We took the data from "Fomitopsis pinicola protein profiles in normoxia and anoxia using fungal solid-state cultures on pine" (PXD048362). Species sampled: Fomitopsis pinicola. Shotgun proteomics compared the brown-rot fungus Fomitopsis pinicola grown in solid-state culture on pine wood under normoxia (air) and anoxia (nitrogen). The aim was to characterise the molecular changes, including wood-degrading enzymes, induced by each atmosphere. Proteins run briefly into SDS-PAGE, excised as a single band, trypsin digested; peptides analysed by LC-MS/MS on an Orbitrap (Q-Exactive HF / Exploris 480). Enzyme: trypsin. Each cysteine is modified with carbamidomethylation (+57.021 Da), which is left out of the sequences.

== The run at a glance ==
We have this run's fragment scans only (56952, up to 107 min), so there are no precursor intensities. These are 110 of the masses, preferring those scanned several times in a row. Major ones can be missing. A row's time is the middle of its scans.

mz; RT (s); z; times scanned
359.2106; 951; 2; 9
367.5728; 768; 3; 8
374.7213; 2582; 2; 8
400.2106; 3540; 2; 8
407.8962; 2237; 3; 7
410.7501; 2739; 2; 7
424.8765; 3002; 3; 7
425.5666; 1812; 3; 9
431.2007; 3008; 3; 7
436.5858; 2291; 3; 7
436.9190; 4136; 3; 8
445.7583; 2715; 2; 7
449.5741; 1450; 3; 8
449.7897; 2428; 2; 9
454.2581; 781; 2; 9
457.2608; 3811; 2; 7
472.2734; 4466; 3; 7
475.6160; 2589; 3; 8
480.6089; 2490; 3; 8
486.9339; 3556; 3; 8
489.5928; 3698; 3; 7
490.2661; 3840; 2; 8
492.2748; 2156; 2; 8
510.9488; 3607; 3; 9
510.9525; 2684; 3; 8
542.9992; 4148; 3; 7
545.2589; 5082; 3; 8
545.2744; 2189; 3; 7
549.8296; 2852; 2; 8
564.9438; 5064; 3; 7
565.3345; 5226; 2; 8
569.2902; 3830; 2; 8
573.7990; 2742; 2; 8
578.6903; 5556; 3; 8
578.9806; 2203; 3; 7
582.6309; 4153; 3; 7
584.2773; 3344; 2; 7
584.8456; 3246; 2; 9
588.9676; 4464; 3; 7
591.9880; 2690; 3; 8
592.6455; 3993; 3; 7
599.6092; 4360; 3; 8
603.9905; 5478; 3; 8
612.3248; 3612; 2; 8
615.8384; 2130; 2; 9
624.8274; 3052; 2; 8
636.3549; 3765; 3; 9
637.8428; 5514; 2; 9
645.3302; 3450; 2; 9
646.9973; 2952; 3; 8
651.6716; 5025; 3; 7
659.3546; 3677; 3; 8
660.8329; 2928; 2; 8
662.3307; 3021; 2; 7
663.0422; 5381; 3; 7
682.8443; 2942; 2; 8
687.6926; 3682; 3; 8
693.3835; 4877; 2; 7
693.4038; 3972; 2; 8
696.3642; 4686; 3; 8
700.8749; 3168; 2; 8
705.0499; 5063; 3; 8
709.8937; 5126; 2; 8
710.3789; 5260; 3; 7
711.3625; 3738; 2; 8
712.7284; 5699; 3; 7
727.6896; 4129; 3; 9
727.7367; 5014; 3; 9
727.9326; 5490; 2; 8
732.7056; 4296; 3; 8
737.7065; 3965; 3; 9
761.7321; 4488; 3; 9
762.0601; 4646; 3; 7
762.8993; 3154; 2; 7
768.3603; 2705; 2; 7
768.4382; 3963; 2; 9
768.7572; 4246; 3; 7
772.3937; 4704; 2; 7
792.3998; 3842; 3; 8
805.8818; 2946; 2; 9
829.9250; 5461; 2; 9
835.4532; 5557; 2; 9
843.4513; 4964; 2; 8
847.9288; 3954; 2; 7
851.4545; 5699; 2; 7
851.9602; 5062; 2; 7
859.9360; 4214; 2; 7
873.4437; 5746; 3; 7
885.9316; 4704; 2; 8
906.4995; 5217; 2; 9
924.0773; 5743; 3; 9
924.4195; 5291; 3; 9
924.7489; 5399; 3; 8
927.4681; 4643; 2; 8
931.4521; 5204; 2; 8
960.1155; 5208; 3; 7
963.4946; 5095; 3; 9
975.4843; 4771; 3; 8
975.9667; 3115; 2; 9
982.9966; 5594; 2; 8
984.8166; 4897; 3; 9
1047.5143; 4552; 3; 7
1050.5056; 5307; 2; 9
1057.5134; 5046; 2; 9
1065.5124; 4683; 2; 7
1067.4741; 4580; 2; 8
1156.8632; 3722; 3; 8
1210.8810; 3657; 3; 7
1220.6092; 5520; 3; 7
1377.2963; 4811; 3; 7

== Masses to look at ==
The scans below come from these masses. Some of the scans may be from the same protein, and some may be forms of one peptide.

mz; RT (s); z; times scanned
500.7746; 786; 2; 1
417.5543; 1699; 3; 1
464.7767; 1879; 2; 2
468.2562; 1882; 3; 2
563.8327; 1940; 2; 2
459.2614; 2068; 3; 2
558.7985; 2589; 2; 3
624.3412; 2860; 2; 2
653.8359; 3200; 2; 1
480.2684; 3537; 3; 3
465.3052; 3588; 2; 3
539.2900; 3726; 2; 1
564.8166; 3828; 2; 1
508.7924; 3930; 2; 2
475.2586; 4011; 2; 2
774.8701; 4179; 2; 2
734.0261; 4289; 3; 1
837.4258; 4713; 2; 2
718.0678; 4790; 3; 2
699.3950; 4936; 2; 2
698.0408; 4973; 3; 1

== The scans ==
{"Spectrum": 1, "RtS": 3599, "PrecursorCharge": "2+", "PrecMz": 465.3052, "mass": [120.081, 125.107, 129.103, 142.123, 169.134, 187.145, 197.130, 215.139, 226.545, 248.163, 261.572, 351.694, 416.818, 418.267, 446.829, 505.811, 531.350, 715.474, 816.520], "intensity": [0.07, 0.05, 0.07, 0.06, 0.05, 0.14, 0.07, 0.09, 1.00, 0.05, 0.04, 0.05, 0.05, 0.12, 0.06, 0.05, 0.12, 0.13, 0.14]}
Best candidate: LTALLGLTK 99%
From: Eukaryotic translation initiation factor 3 subunit A (TIF32, S8FHL2, Fomitopsis schrenkii)
Peaks accounted for:
- y8+, 816.520
- a2+, 187.145
- y7+, 715.474
- y4+, 418.267
- y5+, 531.350
- b2+, 215.139
- y1-H2O+, 129.103
- b2-H2O+, 197.130
- y2+, 248.163

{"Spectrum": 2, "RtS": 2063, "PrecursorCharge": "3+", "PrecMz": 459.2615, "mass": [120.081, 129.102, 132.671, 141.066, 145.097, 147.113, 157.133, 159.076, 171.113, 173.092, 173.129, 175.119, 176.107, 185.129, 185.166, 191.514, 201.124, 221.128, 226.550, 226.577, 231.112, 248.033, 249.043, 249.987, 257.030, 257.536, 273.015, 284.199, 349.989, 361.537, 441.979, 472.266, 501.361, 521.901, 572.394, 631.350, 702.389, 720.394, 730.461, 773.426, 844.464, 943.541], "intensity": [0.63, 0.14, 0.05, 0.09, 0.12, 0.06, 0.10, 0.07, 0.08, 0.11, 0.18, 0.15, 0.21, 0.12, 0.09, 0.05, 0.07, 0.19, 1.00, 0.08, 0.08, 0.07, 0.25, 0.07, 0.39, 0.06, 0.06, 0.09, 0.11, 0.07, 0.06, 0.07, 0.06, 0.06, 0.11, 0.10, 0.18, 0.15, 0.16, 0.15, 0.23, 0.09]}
Best candidate: FTALVAAAQAERK 99%
From: Eukaryotic translation initiation factor 3 subunit A (TIF32, S8FHL2, Fomitopsis schrenkii)
Peaks accounted for:
- imm F, 120.081
- y8+, 844.464
- a2+, 221.128
- y6+, 702.389
- y7+, 773.426
- y1-H2O+, 129.102
- y5+, 631.350
- int ALV, 284.199
- b2-H2O+, 231.112
- y9++, 472.266
- y1+, 147.113

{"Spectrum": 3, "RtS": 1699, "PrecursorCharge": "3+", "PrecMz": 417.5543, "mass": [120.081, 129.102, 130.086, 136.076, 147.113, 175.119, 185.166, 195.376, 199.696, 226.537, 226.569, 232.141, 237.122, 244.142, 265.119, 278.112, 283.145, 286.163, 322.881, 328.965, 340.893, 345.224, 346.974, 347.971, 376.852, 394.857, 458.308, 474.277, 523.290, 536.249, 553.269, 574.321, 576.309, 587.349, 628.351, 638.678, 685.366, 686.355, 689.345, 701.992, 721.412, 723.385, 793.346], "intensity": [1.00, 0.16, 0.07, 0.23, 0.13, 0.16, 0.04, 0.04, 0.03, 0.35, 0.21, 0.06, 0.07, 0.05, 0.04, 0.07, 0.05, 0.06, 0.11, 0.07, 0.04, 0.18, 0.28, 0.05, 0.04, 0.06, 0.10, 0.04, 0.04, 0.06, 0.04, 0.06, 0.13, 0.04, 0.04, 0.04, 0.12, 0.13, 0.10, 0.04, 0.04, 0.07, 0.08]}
Best candidate: SRYEQEILGR 99%
From: Fatty acid synthase subunit alpha (FOMPIDRAFT_96274, S8EEG1, Fomitopsis schrenkii)
Peaks accounted for:
- imm Y, 136.076
- y3+, 345.224
- y1+, 175.119
- y4+, 458.308
- b6+, 793.346
- y2+, 232.141
- b4+, 536.249
- b2+, 244.142
- y5+, 587.349

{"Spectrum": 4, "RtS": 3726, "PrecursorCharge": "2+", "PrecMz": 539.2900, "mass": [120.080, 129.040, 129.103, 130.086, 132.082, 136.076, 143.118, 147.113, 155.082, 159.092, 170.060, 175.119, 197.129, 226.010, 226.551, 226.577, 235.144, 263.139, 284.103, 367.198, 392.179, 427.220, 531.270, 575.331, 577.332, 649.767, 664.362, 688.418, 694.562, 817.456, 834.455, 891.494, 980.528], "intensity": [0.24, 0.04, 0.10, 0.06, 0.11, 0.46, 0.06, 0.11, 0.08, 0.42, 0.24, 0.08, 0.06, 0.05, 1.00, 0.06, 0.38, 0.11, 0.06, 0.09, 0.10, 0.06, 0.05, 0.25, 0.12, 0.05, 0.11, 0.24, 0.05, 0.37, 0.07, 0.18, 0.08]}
Best candidate: WGGLSPLGYK 99%
From: Dipeptidase (FOMPIDRAFT_1025455, S8DYR7, Fomitopsis schrenkii)
Peaks accounted for:
- imm Y, 136.076
- imm W, 159.092
- y8-NH3+, 817.456
- y9+, 891.494
- y5+, 577.332
- y6+, 664.362
- y1+, 147.113
- y1-H2O+, 129.103
- y3+, 367.198
- y8+, 834.455
- y1-NH3+, 130.086

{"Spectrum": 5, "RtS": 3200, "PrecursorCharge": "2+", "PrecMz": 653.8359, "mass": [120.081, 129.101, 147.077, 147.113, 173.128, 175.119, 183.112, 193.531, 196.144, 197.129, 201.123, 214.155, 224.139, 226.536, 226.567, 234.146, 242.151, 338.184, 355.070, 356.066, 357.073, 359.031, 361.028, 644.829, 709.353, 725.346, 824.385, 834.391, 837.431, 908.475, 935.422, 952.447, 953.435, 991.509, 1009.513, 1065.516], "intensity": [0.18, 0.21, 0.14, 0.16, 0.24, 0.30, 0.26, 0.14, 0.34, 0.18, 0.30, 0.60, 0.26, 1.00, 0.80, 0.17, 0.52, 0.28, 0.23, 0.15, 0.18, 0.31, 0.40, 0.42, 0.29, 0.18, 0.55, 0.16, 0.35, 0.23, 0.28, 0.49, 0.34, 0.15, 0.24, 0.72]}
Best candidate: QLLQDEIEYR 99%
From: Fatty acid synthase subunit alpha (FOMPIDRAFT_96274, S8EEG1, Fomitopsis schrenkii)
Peaks accounted for:
- y8+, 1065.516
- a2+, 214.155
- y6+, 824.385
- b2+, 242.151
- y7+, 952.447
- parent-H2O++, 644.829
- y1+, 175.119
- y5+, 709.353
- y2+, 338.184
- y7-NH3+, 935.422
- b2-H2O+, 224.139

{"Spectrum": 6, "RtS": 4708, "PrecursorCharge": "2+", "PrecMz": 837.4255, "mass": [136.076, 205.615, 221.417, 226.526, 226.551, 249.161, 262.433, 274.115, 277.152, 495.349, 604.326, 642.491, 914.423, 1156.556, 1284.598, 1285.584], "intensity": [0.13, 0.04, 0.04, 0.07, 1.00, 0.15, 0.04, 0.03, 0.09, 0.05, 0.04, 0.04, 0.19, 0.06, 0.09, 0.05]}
Best candidate: YLLGALEPSAYDAYK 90%
From: Fatty acid synthase subunit alpha (FOMPIDRAFT_96274, S8EEG1, Fomitopsis schrenkii)
Peaks accounted for:
- y8+, 914.423
- a2+, 249.161
- imm Y, 136.076
- b2+, 277.152
- y12+, 1284.598
- y10+, 1156.556

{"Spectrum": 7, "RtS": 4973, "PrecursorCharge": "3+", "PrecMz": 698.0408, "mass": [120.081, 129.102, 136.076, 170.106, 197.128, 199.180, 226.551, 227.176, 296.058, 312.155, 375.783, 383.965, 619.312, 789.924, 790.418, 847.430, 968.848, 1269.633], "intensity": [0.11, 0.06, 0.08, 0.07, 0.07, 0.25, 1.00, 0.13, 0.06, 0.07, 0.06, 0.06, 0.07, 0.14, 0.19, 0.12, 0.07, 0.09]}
Best candidate: LLESAPVIDGHIDLPEFAR 90%
From: Dipeptidase (FOMPIDRAFT_1025455, S8DYR7, Fomitopsis schrenkii)
Peaks accounted for:
- a2+, 199.180
- y14++ iso1, 790.418
- y14++, 789.924
- b2+, 227.176
- y7+, 847.430
- imm F, 120.081
- y11+, 1269.633
- y5+, 619.312

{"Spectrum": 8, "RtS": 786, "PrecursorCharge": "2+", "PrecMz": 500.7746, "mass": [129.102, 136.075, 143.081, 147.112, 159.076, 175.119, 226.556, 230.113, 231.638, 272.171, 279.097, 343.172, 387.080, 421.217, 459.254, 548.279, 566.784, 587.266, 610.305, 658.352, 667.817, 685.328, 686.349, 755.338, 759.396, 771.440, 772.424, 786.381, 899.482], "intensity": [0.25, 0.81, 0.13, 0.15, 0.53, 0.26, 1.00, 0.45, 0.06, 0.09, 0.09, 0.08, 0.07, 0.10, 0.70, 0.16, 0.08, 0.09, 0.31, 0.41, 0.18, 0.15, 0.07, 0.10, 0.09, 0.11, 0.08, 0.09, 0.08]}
Best candidate: ASAGISAQPAK 40%; ASAIGSAQPAK 15%
Two adjacent residues could be the other way round.
From: Uncharacterized protein (FOMPIDRAFT_1054790, S8DU92, Fomitopsis schrenkii), if the peptide is right
Peaks accounted for (best match):
- b2+, 159.076
- b3+, 230.113
- a8+, 658.352
- y1-H2O+, 129.102
- y1+, 147.112
- y8+, 771.440
- b8+, 686.349

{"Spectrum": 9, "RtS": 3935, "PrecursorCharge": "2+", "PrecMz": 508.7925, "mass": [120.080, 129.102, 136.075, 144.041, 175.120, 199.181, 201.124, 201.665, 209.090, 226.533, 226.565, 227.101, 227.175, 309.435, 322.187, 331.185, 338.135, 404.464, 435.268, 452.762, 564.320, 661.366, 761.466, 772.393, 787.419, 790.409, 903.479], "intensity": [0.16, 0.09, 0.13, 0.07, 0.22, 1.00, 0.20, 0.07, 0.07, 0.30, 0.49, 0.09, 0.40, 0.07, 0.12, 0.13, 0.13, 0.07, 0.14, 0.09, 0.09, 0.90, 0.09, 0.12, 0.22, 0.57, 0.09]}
Best candidate: LIEPELFR 99%
From: Fatty acid synthase subunit alpha (FOMPIDRAFT_96274, S8EEG1, Fomitopsis schrenkii)
Peaks accounted for:
- a2+, 199.181
- y5+, 661.366
- y6+, 790.409
- b2+, 227.175
- y1+, 175.120
- imm F, 120.080
- y3+, 435.268
- y5++, 331.185
- y6-H2O+, 772.393
- y2+, 322.187
- y4+, 564.320
- int EP, 227.101
- y7+, 903.479
- int EP-H2O, 209.090

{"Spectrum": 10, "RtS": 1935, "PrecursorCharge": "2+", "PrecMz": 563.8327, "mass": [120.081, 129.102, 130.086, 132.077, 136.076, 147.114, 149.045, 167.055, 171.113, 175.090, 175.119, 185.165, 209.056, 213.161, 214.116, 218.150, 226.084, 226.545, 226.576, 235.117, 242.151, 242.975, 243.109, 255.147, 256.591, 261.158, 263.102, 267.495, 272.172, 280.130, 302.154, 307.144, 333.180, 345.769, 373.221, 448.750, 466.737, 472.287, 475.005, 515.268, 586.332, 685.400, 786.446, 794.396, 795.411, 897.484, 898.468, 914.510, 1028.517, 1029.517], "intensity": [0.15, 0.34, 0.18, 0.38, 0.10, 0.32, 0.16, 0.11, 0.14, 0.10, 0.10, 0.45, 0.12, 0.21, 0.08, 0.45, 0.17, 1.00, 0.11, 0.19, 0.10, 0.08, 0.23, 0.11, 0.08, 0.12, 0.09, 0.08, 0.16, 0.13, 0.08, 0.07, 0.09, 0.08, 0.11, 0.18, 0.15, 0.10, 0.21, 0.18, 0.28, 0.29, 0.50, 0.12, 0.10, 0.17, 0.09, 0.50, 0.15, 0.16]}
Best candidate: VLQTVNVTPR 99%
From: Fatty acid synthase subunit alpha (FOMPIDRAFT_96274, S8EEG1, Fomitopsis schrenkii)
Peaks accounted for:
- y8+, 914.510
- y7+, 786.446
- a2+, 185.165
- y6+, 685.400
- y5+, 586.332
- b2+, 213.161
- y8-H2O++, 448.750
- y8-NH3+, 897.484
- y2+, 272.172
- y3+, 373.221
- y2-NH3+, 255.147
- y4+, 472.287
- y1+, 175.119

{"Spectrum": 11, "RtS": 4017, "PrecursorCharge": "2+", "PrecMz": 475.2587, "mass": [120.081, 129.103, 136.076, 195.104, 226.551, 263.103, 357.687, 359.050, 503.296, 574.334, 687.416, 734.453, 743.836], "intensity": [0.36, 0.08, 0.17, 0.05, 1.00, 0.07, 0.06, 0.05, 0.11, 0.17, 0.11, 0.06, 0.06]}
Best candidate: FDLAGLTGR 90%
From: Dipeptidase (FOMPIDRAFT_1025455, S8DYR7, Fomitopsis schrenkii)
Peaks accounted for:
- imm F, 120.081
- y6+, 574.334
- y7+, 687.416
- y5+, 503.296
- b2+, 263.103

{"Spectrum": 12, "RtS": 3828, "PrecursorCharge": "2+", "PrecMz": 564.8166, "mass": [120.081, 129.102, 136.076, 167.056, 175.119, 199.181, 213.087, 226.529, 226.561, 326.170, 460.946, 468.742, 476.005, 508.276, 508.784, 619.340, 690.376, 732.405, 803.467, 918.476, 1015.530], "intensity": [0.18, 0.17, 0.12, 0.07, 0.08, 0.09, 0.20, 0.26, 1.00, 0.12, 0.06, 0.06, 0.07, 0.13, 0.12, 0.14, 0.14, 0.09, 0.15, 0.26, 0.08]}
Best candidate: LPDLAEITTR 99%
From: Fatty acid synthase subunit alpha (FOMPIDRAFT_96274, S8EEG1, Fomitopsis schrenkii)
Peaks accounted for:
- y8+, 918.476
- y7+, 803.467
- y6+, 690.376
- y5+, 619.340
- y9++, 508.276
- b3+, 326.170
- y9+, 1015.530
- y1+, 175.119

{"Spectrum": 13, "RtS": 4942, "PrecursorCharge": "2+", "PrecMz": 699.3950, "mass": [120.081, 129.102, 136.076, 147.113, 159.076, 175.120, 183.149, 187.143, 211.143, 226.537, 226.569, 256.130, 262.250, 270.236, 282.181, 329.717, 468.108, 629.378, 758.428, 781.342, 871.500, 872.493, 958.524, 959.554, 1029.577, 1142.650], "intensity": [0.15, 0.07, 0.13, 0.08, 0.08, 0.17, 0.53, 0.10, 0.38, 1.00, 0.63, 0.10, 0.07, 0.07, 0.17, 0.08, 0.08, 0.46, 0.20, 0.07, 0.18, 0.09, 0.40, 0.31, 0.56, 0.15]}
Best candidate: SAPLASLEPIMLR 99%
From: Eukaryotic translation initiation factor 3 subunit A (TIF32, S8FHL2, Fomitopsis schrenkii)
Peaks accounted for:
- y9+, 1029.577
- y5+, 629.378
- y8+, 958.524
- y6+, 758.428
- y7+, 871.500
- int APL, 282.181
- y1+, 175.120
- y10+, 1142.650
- b3+, 256.130
- b2+, 159.076

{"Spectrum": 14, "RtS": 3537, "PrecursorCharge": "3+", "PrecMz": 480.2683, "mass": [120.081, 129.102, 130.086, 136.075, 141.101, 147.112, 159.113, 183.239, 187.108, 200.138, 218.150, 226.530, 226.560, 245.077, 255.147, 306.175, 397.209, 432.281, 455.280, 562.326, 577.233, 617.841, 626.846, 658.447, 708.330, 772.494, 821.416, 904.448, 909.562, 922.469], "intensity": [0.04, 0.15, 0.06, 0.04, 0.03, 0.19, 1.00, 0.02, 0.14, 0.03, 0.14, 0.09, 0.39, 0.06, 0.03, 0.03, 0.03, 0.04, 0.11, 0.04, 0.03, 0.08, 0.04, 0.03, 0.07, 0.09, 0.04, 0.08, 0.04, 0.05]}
Best candidate: SVEDVHNLLTIAK 99%
From: Eukaryotic translation initiation factor 3 subunit A (TIF32, S8FHL2, Fomitopsis schrenkii)
Peaks accounted for:
- a2+, 159.113
- y1+, 147.112
- y1-H2O+, 129.102
- b2+, 187.108
- y2+, 218.150
- y8++, 455.280
- y7+, 772.494
- y11-H2O++, 617.841
- y1-NH3+, 130.086
- int ED, 245.077
- y4+, 432.281
- y8+, 909.562
- y10++, 562.326
- y11++, 626.846
- y2-H2O+, 200.138
- y6+, 658.447

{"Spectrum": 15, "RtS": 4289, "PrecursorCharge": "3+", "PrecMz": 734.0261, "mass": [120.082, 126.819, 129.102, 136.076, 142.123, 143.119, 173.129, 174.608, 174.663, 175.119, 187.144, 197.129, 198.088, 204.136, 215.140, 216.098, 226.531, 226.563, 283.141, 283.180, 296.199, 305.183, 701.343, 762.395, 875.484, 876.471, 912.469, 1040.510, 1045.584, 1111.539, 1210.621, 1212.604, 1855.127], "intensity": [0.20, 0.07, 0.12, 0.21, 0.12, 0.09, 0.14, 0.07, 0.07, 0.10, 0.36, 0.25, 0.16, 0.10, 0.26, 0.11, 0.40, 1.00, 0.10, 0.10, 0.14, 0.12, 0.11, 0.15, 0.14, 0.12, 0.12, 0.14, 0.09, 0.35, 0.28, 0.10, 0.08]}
Best candidate: GTGLMDSTNIVAQEVESHGVR 90%
From: Fatty acid synthase subunit alpha (FOMPIDRAFT_96274, S8EEG1, Fomitopsis schrenkii)
Peaks accounted for:
- y10+, 1111.539
- y11+, 1210.621
- b3-H2O+, 198.088
- y9+, 1040.510
- b3+, 216.098
- y1+, 175.119

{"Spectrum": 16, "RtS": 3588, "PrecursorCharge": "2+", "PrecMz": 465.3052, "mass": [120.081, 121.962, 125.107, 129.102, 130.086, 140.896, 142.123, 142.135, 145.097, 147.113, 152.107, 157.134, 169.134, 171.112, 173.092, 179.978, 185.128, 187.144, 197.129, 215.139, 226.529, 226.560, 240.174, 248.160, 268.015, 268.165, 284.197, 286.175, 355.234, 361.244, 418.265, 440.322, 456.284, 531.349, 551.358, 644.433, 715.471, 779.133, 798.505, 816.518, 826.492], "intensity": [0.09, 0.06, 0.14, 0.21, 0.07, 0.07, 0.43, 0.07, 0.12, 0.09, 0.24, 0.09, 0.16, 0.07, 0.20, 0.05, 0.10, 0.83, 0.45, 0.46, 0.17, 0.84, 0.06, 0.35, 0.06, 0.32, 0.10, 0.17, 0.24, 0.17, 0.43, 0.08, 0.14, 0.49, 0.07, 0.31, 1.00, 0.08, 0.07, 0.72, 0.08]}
Same precursor as scan 1 and at about the same time. Shared peaks include that scan's b2+, y2+, y4+, y5+, y7+ and y8+.
Best candidate: LTALLGLTK 99%
From: Eukaryotic translation initiation factor 3 subunit A (TIF32, S8FHL2, Fomitopsis schrenkii)
Peaks accounted for:
- y7+, 715.471
- a2+, 187.144
- y8+, 816.518
- y5+, 531.349
- b2+, 215.139
- b2-H2O+, 197.129
- y4+, 418.265
- y2+, 248.160
- b3-H2O+, 268.165
- y6+, 644.433
- int ALLG, 355.234
- y1-H2O+, 129.102
- int TA, 173.092
- b3+, 286.175
- y3+, 361.244
- int TA-CO, 145.097
- int AL, 185.128
- int LLG, 284.197
- y1+, 147.113
- int AL-CO, 157.134
- int LG, 171.112
- y1-NH3+, 130.086
- y8-H2O+, 798.505
- b6-H2O+, 551.358

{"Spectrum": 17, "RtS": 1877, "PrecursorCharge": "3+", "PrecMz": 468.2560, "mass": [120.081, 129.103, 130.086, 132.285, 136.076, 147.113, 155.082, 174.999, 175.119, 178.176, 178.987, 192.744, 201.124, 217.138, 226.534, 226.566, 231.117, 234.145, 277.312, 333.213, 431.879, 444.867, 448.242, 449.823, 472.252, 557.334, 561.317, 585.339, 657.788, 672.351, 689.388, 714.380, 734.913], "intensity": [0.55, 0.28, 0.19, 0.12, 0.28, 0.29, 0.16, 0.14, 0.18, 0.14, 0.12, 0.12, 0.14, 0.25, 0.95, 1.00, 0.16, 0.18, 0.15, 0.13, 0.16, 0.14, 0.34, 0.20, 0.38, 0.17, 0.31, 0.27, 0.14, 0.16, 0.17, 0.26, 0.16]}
Best candidate: VRDTLEQIDVSK 99%
From: Dipeptidase (FOMPIDRAFT_1025455, S8DYR7, Fomitopsis schrenkii)
Peaks accounted for:
- b2-NH3++, 120.081
- b4+, 472.252
- y4+, 448.242
- y5+, 561.317
- y1+, 147.113
- y1-H2O+, 129.103
- b5+, 585.339
- b6+, 714.380
- y1-NH3+, 130.086
- y2+, 234.145
- y6+, 689.388
- y6-NH3+, 672.351
- y3+, 333.213

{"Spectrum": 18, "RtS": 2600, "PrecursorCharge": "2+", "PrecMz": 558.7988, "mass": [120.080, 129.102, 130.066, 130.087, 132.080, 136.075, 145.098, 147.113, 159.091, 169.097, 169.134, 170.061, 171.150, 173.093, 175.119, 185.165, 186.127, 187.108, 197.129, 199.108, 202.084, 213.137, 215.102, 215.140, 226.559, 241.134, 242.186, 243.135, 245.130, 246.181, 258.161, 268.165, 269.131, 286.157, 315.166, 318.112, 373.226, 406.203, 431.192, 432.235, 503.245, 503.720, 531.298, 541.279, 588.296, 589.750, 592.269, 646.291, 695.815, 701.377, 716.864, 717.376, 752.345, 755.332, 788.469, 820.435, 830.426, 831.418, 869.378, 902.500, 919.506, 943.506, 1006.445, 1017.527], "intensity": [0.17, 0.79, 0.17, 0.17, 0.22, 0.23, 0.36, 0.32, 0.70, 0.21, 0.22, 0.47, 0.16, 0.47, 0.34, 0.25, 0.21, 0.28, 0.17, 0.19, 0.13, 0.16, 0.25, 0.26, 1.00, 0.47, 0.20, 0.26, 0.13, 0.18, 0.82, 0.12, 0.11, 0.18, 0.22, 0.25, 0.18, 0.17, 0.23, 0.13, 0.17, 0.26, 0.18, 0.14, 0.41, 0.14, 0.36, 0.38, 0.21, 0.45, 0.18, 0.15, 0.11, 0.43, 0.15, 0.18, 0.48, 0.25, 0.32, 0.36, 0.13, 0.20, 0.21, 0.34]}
Best candidate: TALELGCPVR as its M+1 isotope 99%
From: Fatty acid synthase subunit alpha (FOMPIDRAFT_96274, S8EEG1, Fomitopsis schrenkii)
Peaks accounted for:
- y7+, 830.426
- b2+, 173.093
- y6+, 701.377
- y5+, 588.296
- a2+, 145.098
- y1+, 175.119
- y8+, 943.506
- b3-H2O+, 268.165

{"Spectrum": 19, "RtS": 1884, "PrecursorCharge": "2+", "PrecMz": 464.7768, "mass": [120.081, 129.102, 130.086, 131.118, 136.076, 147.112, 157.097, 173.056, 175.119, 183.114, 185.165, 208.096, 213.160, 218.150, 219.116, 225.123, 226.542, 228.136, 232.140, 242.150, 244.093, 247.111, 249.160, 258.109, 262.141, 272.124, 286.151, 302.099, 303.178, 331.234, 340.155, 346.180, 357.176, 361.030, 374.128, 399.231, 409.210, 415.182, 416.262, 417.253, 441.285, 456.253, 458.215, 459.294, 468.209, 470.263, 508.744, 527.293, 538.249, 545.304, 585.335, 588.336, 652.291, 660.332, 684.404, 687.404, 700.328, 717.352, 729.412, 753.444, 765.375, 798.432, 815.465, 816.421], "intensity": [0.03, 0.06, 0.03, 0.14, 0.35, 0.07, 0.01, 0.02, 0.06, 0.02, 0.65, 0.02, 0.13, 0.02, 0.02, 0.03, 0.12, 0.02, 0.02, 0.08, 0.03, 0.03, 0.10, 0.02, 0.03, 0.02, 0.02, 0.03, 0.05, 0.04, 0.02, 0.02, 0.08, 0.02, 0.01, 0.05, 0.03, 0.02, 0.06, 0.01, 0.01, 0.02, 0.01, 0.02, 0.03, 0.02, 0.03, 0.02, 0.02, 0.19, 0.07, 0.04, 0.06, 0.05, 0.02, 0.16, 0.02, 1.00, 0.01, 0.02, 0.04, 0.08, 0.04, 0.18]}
Best candidate: LQVEQLAK 90%
From: Eukaryotic translation initiation factor 3 subunit A (TIF32, S8FHL2, Fomitopsis schrenkii)
Peaks accounted for:
- y6+, 687.404
- y7-NH3+, 798.432
- b2+, 242.150
- y1+, 147.112
- y1-H2O+, 129.102
- y7-H2O++, 399.231
- y5+, 588.336
- y3+, 331.234
- y7+, 815.465
- b2-NH3+, 225.123
- y1-NH3+, 130.086
- y2+, 218.150
- y4+, 459.294
- b4+, 470.263
- y4-H2O+, 441.285
Looks chimeric with: LVGDELAGR, 2+, precursor 465.26. Ions: y1+ 175.119, b2+ 213.160, y2+ 232.140, y3+ 303.178, y4+ 416.262, y5+ 545.304, y6+ 660.332, y7+ 717.352, y8+ 816.421

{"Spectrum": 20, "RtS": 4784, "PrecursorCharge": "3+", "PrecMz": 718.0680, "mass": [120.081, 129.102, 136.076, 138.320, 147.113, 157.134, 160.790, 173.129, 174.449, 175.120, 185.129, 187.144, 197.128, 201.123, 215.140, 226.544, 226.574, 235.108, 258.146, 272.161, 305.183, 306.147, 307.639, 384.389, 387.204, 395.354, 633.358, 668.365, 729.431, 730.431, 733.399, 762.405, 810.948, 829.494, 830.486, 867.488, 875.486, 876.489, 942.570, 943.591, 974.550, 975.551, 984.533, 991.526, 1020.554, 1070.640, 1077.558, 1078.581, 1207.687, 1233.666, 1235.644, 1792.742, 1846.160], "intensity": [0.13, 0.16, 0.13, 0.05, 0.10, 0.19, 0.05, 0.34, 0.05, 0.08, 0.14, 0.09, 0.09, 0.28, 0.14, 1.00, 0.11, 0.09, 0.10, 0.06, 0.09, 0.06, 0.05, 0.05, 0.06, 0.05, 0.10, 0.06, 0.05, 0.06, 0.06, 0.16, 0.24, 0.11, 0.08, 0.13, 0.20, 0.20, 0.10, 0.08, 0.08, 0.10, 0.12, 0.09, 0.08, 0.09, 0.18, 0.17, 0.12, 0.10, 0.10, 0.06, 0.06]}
Best candidate: IASFLGVEGAHQLGNSLAVLR 60%; IASFIGVEGAHQLGNSLAVLR 30%
The I/L forms fit the peaks equally well.
From: Dipeptidase (FOMPIDRAFT_1025455, S8DYR7, Fomitopsis schrenkii)
Peaks accounted for (best match):
- y16++, 810.948
- a2+, 157.134
- b2+, 185.129
- y17++, 867.488
- imm F, 120.081
- y11+, 1207.687
- y19++, 984.533
- y8+, 829.494
- y9+, 942.570
- y19-H2O++, 975.551
- y10+, 1070.640
- y1+, 175.120
- b3+, 272.161
- int ASF, 306.147

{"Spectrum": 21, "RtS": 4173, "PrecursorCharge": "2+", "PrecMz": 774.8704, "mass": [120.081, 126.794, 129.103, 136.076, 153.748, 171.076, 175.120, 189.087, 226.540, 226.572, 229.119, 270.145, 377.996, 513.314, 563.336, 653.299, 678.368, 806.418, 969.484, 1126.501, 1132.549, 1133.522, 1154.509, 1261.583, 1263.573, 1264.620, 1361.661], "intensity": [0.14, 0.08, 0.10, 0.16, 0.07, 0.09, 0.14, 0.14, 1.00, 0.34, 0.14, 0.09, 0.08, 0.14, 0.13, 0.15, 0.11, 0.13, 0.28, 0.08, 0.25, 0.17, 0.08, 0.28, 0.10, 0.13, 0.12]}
Best candidate: STVEYYQDIFQR 99%
From: Fatty acid synthase subunit alpha (FOMPIDRAFT_96274, S8EEG1, Fomitopsis schrenkii)
Peaks accounted for:
- y7+, 969.484
- y9+, 1261.583
- y8+, 1132.549
- imm Y, 136.076
- imm F, 120.081
- b2+, 189.087
- y1+, 175.120
- int VE, 229.119
- y6+, 806.418
- y4+, 563.336
- y5+, 678.368
- b3-H2O+, 270.145
- b2-H2O+, 171.076

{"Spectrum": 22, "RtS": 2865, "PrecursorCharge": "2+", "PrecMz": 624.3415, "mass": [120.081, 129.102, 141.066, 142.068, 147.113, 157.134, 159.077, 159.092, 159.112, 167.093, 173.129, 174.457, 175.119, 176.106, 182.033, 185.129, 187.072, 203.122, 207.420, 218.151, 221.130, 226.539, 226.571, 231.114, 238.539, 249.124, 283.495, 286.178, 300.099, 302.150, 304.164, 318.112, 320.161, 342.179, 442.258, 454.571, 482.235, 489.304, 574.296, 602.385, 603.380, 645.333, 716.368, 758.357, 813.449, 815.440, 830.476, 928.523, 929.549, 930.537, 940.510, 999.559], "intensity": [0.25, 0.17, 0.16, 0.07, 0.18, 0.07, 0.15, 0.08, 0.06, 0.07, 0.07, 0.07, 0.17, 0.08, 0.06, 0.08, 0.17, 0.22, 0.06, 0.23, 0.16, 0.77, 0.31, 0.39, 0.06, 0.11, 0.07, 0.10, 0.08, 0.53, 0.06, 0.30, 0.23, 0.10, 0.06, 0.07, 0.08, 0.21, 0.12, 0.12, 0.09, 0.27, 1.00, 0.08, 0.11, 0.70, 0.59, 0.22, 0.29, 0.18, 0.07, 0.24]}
Against scan 2, this peptide measures about 128.09 Da lighter. Shifted by that mass: that scan's y6+ to 574.296 (y5+ here), y7+ to 645.333 (y6+ here), y8+ to 716.368 (y7+ here).
Best candidate: FTALVAAAQAER 99%
From: Eukaryotic translation initiation factor 3 subunit A (TIF32, S8FHL2, Fomitopsis schrenkii)
Peaks accounted for:
- y7+, 716.368
- y8+, 815.440
- b3-H2O+, 302.150
- b2-H2O+, 231.114
- y6+, 645.333
- imm F, 120.081
- y10+, 999.559
- b3+, 320.161
- y9+, 928.523
- y1+, 175.119
- a2+, 221.130
- y5+, 574.296
- b2+, 249.124
- int AAAQ, 342.179
- int TAL, 286.178
- int AL, 185.129
- int AL-CO, 157.134
- y2+, 304.164
Looks chimeric with: ADMVNNLGTIAK, 2+, precursor 623.83. Ions: y1+ 147.113, b2+ 187.072, y2+ 218.151, b3+ 318.112, y5+ 489.304, y6+ 602.385, b7+ 758.357, y8+ 830.476, y9+ 929.549

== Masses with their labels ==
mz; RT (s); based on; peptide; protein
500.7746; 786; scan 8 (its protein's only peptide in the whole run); ASAGISAQPAK (only a guess); Uncharacterized protein (S8DU92), if the peptide is right (rests on one peptide)
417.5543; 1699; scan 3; SRYEQEILGR; Fatty acid synthase subunit alpha (S8EEG1)
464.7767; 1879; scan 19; LQVEQLAK; TIF32
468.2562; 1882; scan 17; VRDTLEQIDVSK; Dipeptidase (S8DYR7)
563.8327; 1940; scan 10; VLQTVNVTPR; Fatty acid synthase subunit alpha (S8EEG1)
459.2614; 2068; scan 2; FTALVAAAQAERK; TIF32
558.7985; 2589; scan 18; TALELGCPVR as its M+1 isotope; Fatty acid synthase subunit alpha (S8EEG1)
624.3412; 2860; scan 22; FTALVAAAQAER; TIF32
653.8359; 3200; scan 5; QLLQDEIEYR; Fatty acid synthase subunit alpha (S8EEG1)
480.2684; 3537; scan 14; SVEDVHNLLTIAK; TIF32
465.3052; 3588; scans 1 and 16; LTALLGLTK; TIF32
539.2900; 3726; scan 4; WGGLSPLGYK; Dipeptidase (S8DYR7)
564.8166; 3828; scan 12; LPDLAEITTR; Fatty acid synthase subunit alpha (S8EEG1)
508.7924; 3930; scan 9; LIEPELFR; Fatty acid synthase subunit alpha (S8EEG1)
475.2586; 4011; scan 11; FDLAGLTGR; Dipeptidase (S8DYR7)
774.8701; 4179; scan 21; STVEYYQDIFQR; Fatty acid synthase subunit alpha (S8EEG1)
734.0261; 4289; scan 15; GTGLMDSTNIVAQEVESHGVR; Fatty acid synthase subunit alpha (S8EEG1)
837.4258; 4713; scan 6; YLLGALEPSAYDAYK; Fatty acid synthase subunit alpha (S8EEG1)
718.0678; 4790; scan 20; IASFLGVEGAHQLGNSLAVLR (I or L uncertain); Dipeptidase (S8DYR7)
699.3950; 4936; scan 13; SAPLASLEPIMLR; TIF32
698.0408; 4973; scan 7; LLESAPVIDGHIDLPEFAR; Dipeptidase (S8DYR7)

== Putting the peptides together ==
- Scans 1, 2, 13, 14, 16, 19 and 22: 6 peptides of Eukaryotic translation initiation factor 3 subunit A (TIF32, S8FHL2, Fomitopsis schrenkii). These scans cover residues 41-53, 254-266, 351-359, 561-573 and 674-681 of its 1017 residues.
- Scans 3, 5, 6, 9, 10, 12, 15, 18 and 21: 9 peptides of Fatty acid synthase subunit alpha (FOMPIDRAFT_96274, S8EEG1, Fomitopsis schrenkii). These scans cover residues 2757-2768, 2913-2933, 2972-2981, 3015-3024, 3129-3138, 3143-3150, 3429-3438, 3503-3512 and 3697-3711 of its 3919 residues.
- Scans 4, 7, 11, 17 and 20: 5 peptides of Dipeptidase (FOMPIDRAFT_1025455, S8DYR7, Fomitopsis schrenkii). These scans cover residues 85-103, 163-174, 202-222, 256-265 and 407-415 of its 456 residues.